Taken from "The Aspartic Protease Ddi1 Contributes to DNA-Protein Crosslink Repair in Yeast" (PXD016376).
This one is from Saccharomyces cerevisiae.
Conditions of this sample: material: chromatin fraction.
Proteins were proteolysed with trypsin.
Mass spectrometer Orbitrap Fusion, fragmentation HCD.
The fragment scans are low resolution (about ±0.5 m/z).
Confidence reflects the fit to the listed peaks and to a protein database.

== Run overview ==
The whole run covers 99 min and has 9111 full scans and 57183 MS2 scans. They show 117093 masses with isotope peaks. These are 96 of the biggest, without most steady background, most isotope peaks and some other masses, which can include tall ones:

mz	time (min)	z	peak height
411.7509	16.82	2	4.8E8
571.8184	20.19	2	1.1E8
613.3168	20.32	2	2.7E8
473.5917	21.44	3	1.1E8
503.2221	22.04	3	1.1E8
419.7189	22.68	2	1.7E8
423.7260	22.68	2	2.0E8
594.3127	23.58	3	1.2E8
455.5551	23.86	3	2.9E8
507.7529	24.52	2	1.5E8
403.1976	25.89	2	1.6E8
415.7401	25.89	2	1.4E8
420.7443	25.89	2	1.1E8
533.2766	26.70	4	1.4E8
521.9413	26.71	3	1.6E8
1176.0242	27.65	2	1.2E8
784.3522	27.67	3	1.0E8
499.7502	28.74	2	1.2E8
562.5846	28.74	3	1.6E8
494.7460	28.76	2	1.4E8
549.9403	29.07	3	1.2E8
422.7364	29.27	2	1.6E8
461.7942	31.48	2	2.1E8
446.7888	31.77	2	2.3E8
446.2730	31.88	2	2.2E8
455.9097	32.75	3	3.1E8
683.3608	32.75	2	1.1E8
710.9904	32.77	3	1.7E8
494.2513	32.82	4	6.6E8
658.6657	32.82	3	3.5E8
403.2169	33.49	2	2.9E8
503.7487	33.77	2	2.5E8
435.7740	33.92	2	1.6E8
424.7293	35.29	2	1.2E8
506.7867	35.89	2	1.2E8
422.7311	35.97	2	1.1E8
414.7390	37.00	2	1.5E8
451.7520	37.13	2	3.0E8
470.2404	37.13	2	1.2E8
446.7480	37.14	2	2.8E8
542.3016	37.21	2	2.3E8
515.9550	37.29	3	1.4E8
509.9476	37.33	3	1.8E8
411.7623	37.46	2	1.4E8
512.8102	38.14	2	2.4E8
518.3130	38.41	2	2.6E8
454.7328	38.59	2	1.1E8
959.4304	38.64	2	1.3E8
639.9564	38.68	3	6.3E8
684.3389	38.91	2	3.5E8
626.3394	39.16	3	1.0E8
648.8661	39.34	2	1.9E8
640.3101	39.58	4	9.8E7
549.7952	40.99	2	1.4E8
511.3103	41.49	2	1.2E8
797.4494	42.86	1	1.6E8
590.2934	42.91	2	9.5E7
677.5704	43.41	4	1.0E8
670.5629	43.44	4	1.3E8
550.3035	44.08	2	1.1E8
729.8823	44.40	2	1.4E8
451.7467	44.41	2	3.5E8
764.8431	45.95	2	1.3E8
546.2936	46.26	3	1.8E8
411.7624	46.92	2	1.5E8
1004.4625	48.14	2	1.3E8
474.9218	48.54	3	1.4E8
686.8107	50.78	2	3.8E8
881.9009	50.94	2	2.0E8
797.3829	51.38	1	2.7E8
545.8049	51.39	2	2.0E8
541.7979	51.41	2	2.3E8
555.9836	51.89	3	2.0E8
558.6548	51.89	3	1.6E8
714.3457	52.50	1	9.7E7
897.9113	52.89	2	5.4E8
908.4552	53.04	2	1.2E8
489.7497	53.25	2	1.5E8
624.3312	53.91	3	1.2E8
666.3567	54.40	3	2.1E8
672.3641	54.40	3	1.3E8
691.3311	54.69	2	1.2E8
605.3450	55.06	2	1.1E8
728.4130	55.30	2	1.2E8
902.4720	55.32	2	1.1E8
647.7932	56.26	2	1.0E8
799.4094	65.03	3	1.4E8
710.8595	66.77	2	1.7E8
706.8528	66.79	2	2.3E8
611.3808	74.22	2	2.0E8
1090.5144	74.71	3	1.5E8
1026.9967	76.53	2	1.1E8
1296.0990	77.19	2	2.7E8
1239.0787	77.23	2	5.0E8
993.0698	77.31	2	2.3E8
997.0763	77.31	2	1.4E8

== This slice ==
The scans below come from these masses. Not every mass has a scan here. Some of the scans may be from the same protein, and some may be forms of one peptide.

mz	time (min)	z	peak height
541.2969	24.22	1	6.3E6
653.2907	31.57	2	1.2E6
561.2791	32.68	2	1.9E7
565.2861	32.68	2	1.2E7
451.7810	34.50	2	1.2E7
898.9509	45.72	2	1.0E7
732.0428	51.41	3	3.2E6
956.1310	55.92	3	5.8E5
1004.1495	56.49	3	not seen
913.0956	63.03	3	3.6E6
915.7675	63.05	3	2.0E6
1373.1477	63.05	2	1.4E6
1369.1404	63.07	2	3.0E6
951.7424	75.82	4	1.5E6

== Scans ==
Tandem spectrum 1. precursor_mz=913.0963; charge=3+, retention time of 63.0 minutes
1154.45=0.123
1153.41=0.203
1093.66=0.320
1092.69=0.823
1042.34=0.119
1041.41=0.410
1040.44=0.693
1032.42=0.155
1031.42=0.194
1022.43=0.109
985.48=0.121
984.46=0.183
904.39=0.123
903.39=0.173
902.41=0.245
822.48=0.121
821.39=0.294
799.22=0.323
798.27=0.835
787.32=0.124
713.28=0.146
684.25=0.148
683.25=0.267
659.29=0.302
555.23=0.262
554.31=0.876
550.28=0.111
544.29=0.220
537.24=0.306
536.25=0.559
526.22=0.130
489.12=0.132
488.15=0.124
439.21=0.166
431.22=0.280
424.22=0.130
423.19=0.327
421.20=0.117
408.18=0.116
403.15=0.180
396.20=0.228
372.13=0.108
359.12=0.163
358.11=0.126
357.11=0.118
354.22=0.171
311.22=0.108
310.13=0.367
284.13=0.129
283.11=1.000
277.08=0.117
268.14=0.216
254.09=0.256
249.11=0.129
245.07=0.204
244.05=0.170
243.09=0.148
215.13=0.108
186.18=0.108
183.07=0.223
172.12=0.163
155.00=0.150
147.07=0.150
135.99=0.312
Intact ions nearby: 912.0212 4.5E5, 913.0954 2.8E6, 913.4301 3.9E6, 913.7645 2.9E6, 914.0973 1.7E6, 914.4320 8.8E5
Labelled peaks:
- 135.99: immonium Y
- 147.07: y1
- 183.07: b2-H2O
- 244.05: a3
- 254.09: b3-H2O
- 310.13: y2
- 408.18: b5-H2O
- 421.20: y3-H2O
- 439.21: y3
- 526.22: a6
- 536.25: b6-H2O or y4-H2O
- 554.31: y4 or b6
- 683.25: y5
- 684.25: y5 13C
- 798.27: y6
- 799.22: y6 13C
- 821.39: b9
- 822.48: b9 13C
- 984.46: b10
- 985.48: b10 13C
- 1022.43: y8-H2O
- 1040.44: y8
- 1041.41: y8 13C
- 1092.69: y18^2 or b20^2
- 1153.41: y9
- 1154.45: y9 13C
Proposed peptides: {"LSAPGQPGLYIDQDELEIDEDEYK": 0.90}
From: Transposon Ty1-DR6 Gag-Pol polyprotein (TY1B-DR6, P0C2I3) (or a close relative)

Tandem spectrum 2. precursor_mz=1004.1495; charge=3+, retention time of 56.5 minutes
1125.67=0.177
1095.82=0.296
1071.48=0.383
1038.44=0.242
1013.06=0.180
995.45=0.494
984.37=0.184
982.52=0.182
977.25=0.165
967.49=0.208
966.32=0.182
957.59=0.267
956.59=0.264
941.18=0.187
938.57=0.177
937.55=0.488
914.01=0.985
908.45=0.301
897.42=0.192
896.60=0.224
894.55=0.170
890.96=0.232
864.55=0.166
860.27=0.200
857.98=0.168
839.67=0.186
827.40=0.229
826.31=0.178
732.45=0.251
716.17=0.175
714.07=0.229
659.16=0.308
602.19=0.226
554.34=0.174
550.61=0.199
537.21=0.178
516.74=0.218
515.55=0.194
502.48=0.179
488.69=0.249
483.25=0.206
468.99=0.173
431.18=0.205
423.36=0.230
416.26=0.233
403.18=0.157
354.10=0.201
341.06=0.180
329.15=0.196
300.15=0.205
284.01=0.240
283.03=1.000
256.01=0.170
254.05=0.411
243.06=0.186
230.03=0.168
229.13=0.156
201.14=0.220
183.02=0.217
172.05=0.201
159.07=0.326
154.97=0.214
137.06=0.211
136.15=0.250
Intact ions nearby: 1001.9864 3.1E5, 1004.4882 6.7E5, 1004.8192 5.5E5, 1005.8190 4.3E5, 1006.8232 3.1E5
Labelled peaks:
- 136.15: immonium Y
- 154.97: y1
- 201.14: b2
- 254.05: b3-H2O
- 554.34: b6
- 714.07: y11^2
- 827.40: y6
- 914.01: b17^2 or y23^3
- 937.55: y24^3
- 956.59: y7 or a10
- 957.59: y15^2
- 967.49: b10-NH3
- 1071.48: y8
- 1095.82: y17^2
Proposed peptides: {"LSAPGQPGLYIDQDELEIDEDEYK(+8)EK(+8)": 0.90}
From: Transposon Ty1-DR6 Gag-Pol polyprotein (TY1B-DR6, P0C2I3) (or a close relative)

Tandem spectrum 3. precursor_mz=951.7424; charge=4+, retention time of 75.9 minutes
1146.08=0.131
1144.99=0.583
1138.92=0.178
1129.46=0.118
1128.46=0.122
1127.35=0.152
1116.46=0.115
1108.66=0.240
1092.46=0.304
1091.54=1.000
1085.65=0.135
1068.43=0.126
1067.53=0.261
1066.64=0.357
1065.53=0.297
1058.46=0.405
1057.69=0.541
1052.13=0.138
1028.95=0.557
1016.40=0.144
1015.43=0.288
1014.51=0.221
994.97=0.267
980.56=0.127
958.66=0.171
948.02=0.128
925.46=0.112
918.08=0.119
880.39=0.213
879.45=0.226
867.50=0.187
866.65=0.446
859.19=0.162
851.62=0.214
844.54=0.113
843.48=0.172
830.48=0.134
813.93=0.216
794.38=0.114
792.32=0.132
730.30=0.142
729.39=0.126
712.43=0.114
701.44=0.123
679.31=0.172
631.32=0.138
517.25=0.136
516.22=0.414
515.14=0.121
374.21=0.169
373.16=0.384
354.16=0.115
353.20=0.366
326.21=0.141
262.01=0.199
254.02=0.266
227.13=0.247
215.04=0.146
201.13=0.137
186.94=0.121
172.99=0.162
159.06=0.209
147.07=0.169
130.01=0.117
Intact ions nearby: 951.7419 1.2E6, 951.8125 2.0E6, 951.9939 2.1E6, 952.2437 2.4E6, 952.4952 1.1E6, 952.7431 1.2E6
Labelled peaks:
- 130.01: y1-NH3
- 147.07: y1
- 159.06: b2
- 254.02: b3-H2O
- 373.16: b4
- 515.14: b5-H2O
- 631.32: y5
- 712.43: y6-H2O
- 730.30: y6
- 794.38: a8
- 813.93: y22^3
- 843.48: y7
- 844.54: y7 13C
- 851.62: y23^3
- 866.65: y15^2
- 958.66: y17^2
- 980.56: y8 or b19^2
- 1028.95: y28^3
- 1057.69: y29^3 or y19-H2O^2
- 1066.64: y19^2
- 1085.65: b21^2
- 1091.54: y30^3
- 1116.46: y20^2
- 1144.99: y31^3
Proposed peptides: {"ASLTC(cam)TSTTEAEIHAVSEAIPLLNNLSHLVQELNK": 0.99}
From: Transposon Ty1-DR6 Gag-Pol polyprotein (TY1B-DR6, P0C2I3) (or a close relative)

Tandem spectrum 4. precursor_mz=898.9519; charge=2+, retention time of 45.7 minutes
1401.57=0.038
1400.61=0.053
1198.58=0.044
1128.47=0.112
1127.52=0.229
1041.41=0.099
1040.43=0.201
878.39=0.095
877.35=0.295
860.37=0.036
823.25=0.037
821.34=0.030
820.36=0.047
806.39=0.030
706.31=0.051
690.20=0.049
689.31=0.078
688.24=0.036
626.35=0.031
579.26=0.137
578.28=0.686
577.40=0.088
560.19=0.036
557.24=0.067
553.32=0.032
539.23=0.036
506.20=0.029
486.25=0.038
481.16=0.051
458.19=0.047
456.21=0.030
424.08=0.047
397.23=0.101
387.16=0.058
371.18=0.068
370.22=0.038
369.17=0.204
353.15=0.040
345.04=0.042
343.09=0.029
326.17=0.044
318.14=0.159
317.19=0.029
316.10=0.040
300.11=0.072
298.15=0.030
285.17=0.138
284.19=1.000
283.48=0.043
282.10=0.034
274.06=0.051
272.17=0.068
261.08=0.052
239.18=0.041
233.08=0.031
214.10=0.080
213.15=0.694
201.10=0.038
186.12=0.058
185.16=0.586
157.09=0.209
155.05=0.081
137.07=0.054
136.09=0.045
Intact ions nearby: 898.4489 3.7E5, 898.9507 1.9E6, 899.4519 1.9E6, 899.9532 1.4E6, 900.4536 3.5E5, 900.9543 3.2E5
Labelled peaks:
- 136.09: immonium Y
- 137.07: y1-H2O
- 155.05: y1
- 185.16: a2
- 213.15: b2
- 284.19: b3
- 300.11: y2-H2O
- 318.14: y2
- 369.17: a4
- 397.23: b4
- 456.21: a5
- 481.16: y3
- 560.19: y4-H2O
- 578.28: y4
- 579.26: y4 13C
- 688.24: y5-H2O
- 689.31: y5-NH3
- 706.31: y5
- 820.36: y6
- 821.34: y6 13C
- 860.37: y7-NH3
- 877.35: y7
- 878.39: y7 13C
- 1040.43: y8
- 1041.41: y8 13C
- 1127.52: y9
- 1128.47: y9 13C
- 1198.58: y10
- 1400.61: y12
- 1401.57: y12 13C
Proposed peptides: {"LVAISDASYGNQPYYK(+8)": 0.50, "IVAISDASYGNQPYYK(+8)": 0.50}
These differ only by I and L, which have the same mass.
From: Transposon Ty1-DR6 Gag-Pol polyprotein (TY1B-DR6, P0C2I3) (or a close relative)

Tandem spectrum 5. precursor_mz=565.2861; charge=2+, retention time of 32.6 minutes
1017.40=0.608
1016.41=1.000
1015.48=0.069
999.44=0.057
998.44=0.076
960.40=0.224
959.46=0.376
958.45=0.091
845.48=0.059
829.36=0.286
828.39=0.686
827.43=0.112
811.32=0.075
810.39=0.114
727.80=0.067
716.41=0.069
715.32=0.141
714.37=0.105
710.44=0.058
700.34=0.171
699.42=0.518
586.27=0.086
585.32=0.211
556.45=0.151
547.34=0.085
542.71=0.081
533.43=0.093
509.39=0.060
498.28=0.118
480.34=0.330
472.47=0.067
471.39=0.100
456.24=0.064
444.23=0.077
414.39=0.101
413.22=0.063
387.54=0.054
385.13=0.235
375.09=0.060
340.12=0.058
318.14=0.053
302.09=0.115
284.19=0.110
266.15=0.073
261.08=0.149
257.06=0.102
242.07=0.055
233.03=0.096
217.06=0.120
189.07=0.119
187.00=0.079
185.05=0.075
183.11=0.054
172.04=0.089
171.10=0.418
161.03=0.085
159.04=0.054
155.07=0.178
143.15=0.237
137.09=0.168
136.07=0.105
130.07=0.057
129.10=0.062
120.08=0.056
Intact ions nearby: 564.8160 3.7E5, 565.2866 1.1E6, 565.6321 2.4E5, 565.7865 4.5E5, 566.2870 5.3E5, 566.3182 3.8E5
Labelled peaks:
- 137.09: y1-H2O
- 143.15: a2
- 155.07: y1
- 171.10: b2
- 266.15: y2-H2O
- 284.19: y2
- 302.09: b3
- 385.13: y3
- 413.22: b4-H2O
- 471.39: y8-H2O^2
- 480.34: y8^2
- 498.28: y4
- 556.45: precursor-H2O^2
- 585.32: y5
- 586.27: y5 13C
- 699.42: y6
- 700.34: y6 13C
- 810.39: y7-H2O
- 828.39: y7
- 958.45: b9-NH3
- 959.46: y8
- 960.40: y8 13C
- 998.44: y9-H2O
- 1016.41: y9
- 1017.40: y9 13C
Proposed peptides: {"LGMENSLTEK(+8)": 0.99}
From: Transposon Ty1-DR6 Gag-Pol polyprotein (TY1B-DR6, P0C2I3) (or a close relative)

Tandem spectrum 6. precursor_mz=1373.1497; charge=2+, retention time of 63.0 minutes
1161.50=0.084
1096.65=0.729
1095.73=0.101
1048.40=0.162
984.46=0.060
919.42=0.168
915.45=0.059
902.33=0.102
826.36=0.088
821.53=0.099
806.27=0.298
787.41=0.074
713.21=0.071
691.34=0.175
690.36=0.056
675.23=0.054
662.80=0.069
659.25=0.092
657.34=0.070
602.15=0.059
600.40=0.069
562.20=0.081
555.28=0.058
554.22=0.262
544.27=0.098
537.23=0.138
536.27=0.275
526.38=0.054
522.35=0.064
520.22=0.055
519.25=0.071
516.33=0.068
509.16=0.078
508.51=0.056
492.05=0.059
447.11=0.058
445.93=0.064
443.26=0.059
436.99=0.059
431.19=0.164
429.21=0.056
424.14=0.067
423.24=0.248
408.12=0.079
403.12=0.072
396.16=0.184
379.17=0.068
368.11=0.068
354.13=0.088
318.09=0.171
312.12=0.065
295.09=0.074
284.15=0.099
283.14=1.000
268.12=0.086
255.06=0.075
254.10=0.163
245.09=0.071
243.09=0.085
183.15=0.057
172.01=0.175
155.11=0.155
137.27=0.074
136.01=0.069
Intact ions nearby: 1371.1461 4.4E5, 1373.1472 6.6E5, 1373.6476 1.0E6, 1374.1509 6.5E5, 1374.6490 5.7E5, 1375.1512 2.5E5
Against scan 1, the neutral mass is about 8.02 Da heavier. Recurring here: that scan's b9 and b10. Moved by the same mass: that scan's y1 to 155.11, y2 to 318.09, y6 to 806.27, y8 to 1048.40, y9 to 1161.50.
Labelled peaks:
- 136.01: immonium Y
- 155.11: y1
- 183.15: b2-H2O
- 254.10: b3-H2O
- 318.09: y2
- 408.12: b5-H2O
- 429.21: y3-H2O
- 526.38: a6
- 536.27: b6-H2O
- 544.27: y4-H2O
- 554.22: b6
- 555.28: b6 13C
- 562.20: y4
- 690.36: b8-H2O
- 691.34: b8-NH3 or y5
- 806.27: y6
- 821.53: b9
- 902.33: y7-NH3
- 919.42: y7
- 984.46: b10
- 1048.40: y8
- 1096.65: y18^2
- 1161.50: y9
Proposed peptides: {"LSAPGQPGLYIDQDELEIDEDEYK(+8)": 0.99}
From: Transposon Ty1-DR6 Gag-Pol polyprotein (TY1B-DR6, P0C2I3) (or a close relative)

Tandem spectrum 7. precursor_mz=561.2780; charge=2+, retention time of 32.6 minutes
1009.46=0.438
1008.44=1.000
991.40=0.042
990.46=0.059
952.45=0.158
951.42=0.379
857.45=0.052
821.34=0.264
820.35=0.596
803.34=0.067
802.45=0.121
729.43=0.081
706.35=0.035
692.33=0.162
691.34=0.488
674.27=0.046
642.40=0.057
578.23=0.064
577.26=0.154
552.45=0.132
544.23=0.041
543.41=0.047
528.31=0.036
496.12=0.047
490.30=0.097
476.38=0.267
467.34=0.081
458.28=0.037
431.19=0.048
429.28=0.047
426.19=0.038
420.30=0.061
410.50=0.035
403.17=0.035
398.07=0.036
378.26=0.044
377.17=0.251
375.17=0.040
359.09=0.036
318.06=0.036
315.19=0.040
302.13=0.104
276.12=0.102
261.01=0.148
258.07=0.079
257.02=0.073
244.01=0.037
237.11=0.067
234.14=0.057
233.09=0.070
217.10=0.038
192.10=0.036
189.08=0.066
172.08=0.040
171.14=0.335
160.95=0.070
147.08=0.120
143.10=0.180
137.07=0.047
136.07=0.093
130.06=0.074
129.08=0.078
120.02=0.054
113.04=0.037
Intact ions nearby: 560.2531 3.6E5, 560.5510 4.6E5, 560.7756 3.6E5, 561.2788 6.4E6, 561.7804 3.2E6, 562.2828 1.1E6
Against scan 5, this peptide measures about 8.02 Da lighter. Recurring here: that scan's b2 and b3. Shifted by that mass: that scan's y1 to 147.08, y2 to 276.12, y3 to 377.17, y4 to 490.30, y5 to 577.26.
Labelled peaks:
- 129.08: y1-H2O
- 143.10: a2
- 147.08: y1
- 171.14: b2
- 258.07: y2-H2O
- 276.12: y2
- 302.13: b3
- 359.09: y3-H2O
- 377.17: y3
- 378.26: y3 13C
- 403.17: a4
- 431.19: b4
- 467.34: y8-H2O^2
- 476.38: y8^2
- 490.30: y4
- 552.45: precursor-H2O^2
- 577.26: y5
- 578.23: y5 13C
- 674.27: y6-NH3
- 691.34: y6
- 692.33: y6 13C
- 802.45: y7-H2O
- 820.35: y7
- 821.34: y7 13C
- 951.42: y8
- 952.45: y8 13C
- 990.46: y9-H2O
- 1008.44: y9
- 1009.46: y9 13C
Proposed peptides: {"LGMENSLTEK": 0.99}
From: Transposon Ty1-DR6 Gag-Pol polyprotein (TY1B-DR6, P0C2I3) (or a close relative)

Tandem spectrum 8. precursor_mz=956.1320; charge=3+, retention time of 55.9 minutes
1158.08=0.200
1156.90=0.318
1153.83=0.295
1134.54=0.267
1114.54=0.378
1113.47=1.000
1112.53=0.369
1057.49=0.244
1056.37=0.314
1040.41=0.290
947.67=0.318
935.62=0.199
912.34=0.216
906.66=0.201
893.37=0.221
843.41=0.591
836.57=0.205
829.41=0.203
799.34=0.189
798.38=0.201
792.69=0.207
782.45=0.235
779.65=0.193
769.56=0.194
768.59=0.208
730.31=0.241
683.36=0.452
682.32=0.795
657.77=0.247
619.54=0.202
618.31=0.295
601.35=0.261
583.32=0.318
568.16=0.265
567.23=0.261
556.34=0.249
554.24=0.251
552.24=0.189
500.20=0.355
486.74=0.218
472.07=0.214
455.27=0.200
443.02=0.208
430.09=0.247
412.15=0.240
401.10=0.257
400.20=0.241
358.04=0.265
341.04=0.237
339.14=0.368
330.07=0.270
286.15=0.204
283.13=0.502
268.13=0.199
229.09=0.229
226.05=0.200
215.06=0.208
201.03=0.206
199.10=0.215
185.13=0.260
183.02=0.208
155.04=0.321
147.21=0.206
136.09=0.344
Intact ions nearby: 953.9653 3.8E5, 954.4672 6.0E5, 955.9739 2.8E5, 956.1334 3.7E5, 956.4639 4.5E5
Labelled peaks:
- 136.09: immonium Y
- 147.21: y1
- 400.20: b4
- 554.24: y4 or b6
- 682.32: b7
- 792.69: b15^2
- 798.38: y6
- 836.57: b9
- 893.37: y7-H2O
- 1040.41: y8
- 1112.53: b11
- 1156.90: b21^2 or y19^2
Proposed peptides: {"KLSAPGQPGLYIDQDELEIDEDEYK picked at isotope +1": 0.98}
From: Transposon Ty1-DR6 Gag-Pol polyprotein (TY1B-DR6, P0C2I3) (or a close relative)

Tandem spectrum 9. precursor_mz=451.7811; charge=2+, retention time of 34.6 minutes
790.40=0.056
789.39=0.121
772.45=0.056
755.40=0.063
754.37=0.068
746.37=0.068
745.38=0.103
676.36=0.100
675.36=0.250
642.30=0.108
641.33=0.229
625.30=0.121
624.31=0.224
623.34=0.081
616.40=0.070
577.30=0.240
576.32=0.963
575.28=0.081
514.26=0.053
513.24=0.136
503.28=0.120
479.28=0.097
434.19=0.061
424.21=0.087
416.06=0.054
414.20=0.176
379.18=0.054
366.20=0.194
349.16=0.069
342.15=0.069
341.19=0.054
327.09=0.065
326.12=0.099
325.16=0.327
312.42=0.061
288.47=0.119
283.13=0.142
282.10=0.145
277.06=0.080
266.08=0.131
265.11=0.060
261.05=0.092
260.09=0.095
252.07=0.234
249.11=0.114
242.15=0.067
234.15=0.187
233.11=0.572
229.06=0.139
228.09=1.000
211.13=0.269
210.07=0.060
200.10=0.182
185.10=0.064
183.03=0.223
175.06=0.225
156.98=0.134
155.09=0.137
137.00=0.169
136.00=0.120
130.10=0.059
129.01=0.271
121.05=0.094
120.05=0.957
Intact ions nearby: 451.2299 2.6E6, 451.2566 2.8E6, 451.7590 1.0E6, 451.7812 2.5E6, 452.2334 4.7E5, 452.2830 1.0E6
Labelled peaks:
- 137.00: y1-H2O
- 155.09: y1
- 200.10: a2
- 210.07: b2-H2O
- 211.13: b2-NH3
- 228.09: b2
- 252.07: y2
- 349.16: y3-NH3
- 366.20: y3
- 424.21: b4
- 479.28: y4
- 576.32: y5
- 577.30: y5 13C
- 623.34: a6
- 675.36: y6
- 676.36: y6 13C
- 772.45: y7-NH3
- 789.39: y7
- 790.40: y7 13C
Proposed peptides: {"LNVPLNPK(+8)": 0.99}
From: Transposon Ty1-DR6 Gag-Pol polyprotein (TY1B-DR6, P0C2I3) (or a close relative)

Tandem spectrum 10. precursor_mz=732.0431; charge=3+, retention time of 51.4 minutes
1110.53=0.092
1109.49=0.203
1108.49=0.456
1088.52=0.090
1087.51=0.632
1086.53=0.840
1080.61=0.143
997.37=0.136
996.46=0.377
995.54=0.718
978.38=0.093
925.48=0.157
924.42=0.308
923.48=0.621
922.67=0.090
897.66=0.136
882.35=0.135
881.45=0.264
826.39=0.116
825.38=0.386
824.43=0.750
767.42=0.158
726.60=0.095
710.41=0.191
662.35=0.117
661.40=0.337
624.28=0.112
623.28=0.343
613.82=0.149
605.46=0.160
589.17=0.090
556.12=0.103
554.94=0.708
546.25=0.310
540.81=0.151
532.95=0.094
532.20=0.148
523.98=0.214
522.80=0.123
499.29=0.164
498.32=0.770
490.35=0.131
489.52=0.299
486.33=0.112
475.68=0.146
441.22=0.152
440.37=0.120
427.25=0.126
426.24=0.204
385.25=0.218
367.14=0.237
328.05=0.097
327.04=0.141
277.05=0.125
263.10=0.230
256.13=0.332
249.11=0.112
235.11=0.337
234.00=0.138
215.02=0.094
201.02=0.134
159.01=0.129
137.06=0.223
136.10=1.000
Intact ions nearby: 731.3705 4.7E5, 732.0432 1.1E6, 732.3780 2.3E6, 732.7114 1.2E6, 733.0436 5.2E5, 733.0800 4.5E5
Labelled peaks:
- 136.10: immonium Y
- 256.13: y2
- 263.10: b4^2 or b2-NH3
- 367.14: a3 or y3-H2O
- 385.25: y3
- 441.22: b8^2
- 498.32: y4
- 499.29: y4 13C
- 554.94: b10^2
- 623.28: b5
- 624.28: b5 13C
- 661.40: y5
- 662.35: y5 13C
- 710.41: b6
- 767.42: b7 or b13^2
- 824.43: y6
- 825.38: y6 13C
- 881.45: b8
- 882.35: b8 13C
- 923.48: y7
- 924.42: y7 13C
- 995.54: b9
- 996.46: b9 13C
- 1086.53: y8
- 1087.51: y8 13C
- 1108.49: b10
- 1109.49: b10 13C
Proposed peptides: {"LR(+10)DEVSGNNLYVYYIETK(+8)": 0.99}
From: Transposon Ty1-DR6 Gag-Pol polyprotein (TY1B-DR6, P0C2I3) (or a close relative)

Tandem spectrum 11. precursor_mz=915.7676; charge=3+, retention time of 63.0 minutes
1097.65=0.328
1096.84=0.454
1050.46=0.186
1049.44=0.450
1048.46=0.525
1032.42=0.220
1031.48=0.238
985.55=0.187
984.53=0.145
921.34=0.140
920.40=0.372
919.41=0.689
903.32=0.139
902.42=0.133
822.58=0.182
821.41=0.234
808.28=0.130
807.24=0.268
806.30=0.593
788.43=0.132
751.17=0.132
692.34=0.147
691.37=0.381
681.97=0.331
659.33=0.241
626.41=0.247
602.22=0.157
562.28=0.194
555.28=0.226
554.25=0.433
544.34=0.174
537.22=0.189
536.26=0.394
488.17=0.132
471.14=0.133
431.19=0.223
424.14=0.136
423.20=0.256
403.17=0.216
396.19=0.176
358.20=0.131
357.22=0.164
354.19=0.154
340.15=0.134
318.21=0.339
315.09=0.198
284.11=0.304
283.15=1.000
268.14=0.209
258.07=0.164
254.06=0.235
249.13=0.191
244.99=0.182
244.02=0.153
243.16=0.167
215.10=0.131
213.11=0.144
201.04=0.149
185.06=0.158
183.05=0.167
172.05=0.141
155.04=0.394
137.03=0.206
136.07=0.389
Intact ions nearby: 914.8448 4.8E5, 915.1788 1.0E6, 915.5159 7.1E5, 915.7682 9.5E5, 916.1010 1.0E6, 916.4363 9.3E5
The same neutral mass as scan 6, in a different charge state and at about the same time. Shared peaks include scan 6's b10, y1, y2, y4, y6, y7, y8 and y18^2.
Labelled peaks:
- 136.07: immonium Y
- 155.04: y1
- 201.04: b2
- 254.06: b3-H2O
- 318.21: y2
- 536.26: b6-H2O
- 554.25: b6
- 562.28: y4
- 691.37: y5
- 692.34: y5 13C
- 806.30: y6
- 807.24: y6 13C
- 821.41: b9
- 902.42: y7-NH3
- 919.41: y7
- 920.40: y7 13C
- 984.53: b10
- 1031.48: y8-NH3
- 1048.46: y8
- 1096.84: y18^2
Proposed peptides: {"LSAPGQPGLYIDQDELEIDEDEYK(+8)": 0.99}
From: Transposon Ty1-DR6 Gag-Pol polyprotein (TY1B-DR6, P0C2I3) (or a close relative)

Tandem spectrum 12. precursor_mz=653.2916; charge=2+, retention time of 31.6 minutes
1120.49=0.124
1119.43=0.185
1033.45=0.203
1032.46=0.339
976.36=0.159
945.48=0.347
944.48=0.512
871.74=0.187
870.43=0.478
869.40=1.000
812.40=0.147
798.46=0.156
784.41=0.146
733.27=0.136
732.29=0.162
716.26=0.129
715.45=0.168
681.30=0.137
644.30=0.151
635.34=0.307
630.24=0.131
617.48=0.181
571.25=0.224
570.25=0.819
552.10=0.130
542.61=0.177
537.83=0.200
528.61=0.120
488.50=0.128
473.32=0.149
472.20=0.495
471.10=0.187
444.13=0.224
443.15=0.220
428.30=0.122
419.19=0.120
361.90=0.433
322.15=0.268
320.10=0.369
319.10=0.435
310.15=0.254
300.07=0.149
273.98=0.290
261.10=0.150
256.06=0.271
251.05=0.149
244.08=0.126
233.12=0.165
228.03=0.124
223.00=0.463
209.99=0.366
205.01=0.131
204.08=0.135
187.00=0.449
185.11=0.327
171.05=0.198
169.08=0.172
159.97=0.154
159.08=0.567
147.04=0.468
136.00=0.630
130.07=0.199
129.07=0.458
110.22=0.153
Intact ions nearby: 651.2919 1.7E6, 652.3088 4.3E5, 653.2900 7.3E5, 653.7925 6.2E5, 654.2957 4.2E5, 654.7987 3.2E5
Labelled peaks:
- 129.07: y1-H2O
- 136.00: immonium Y
- 147.04: y1
- 159.08: a2
- 169.08: b2-H2O
- 187.00: b2
- 256.06: b3-H2O
- 273.98: b3
- 310.15: y2
- 419.19: b4-H2O
- 570.25: y4
- 571.25: y4 13C
- 644.30: precursor-H2O^2
- 681.30: y5-NH3
- 812.40: y6
- 869.40: y7
- 870.43: y7 13C
- 1032.46: y8
- 1033.45: y8 13C
- 1119.43: y9
- 1120.49: y9 13C
Proposed peptides: {"DASYGNQPYYK": 0.99}
From: Transposon Ty1-DR6 Gag-Pol polyprotein (TY1B-DR6, P0C2I3) (or a close relative)

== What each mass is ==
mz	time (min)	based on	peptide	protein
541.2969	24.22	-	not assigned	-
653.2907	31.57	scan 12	DASYGNQPYYK	TY1B-DR6 (or a close relative)
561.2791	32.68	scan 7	LGMENSLTEK	TY1B-DR6 (or a close relative)
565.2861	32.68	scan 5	LGMENSLTEK(+8)	TY1B-DR6 (or a close relative)
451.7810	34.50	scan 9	LNVPLNPK(+8)	TY1B-DR6 (or a close relative)
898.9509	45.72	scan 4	LVAISDASYGNQPYYK(+8) (I or L uncertain)	TY1B-DR6 (or a close relative)
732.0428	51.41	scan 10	LR(+10)DEVSGNNLYVYYIETK(+8)	TY1B-DR6 (or a close relative)
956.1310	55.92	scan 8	KLSAPGQPGLYIDQDELEIDEDEYK picked at isotope +1	TY1B-DR6 (or a close relative)
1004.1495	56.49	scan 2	LSAPGQPGLYIDQDELEIDEDEYK(+8)EK(+8)	TY1B-DR6 (or a close relative)
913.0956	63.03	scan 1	LSAPGQPGLYIDQDELEIDEDEYK	TY1B-DR6 (or a close relative)
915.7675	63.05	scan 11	LSAPGQPGLYIDQDELEIDEDEYK(+8)	TY1B-DR6 (or a close relative)
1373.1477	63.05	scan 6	LSAPGQPGLYIDQDELEIDEDEYK(+8)	TY1B-DR6 (or a close relative)
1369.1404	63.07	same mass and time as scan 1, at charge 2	LSAPGQPGLYIDQDELEIDEDEYK	TY1B-DR6 (or a close relative)
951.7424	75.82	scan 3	ASLTC(cam)TSTTEAEIHAVSEAIPLLNNLSHLVQELNK	TY1B-DR6 (or a close relative)

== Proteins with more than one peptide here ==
- Scans 1, 2, 3, 4, 5, 6, 7, 8, 9, 10, 11 and 12: 9 peptides of Transposon Ty1-DR6 Gag-Pol polyprotein (TY1B-DR6, P0C2I3). These scans cover residues 1483-1492, 1496-1503, 1506-1532, 1605-1620, 1641-1675 and 1713-1730 of its 1755 residues. Each could also come from a close relative.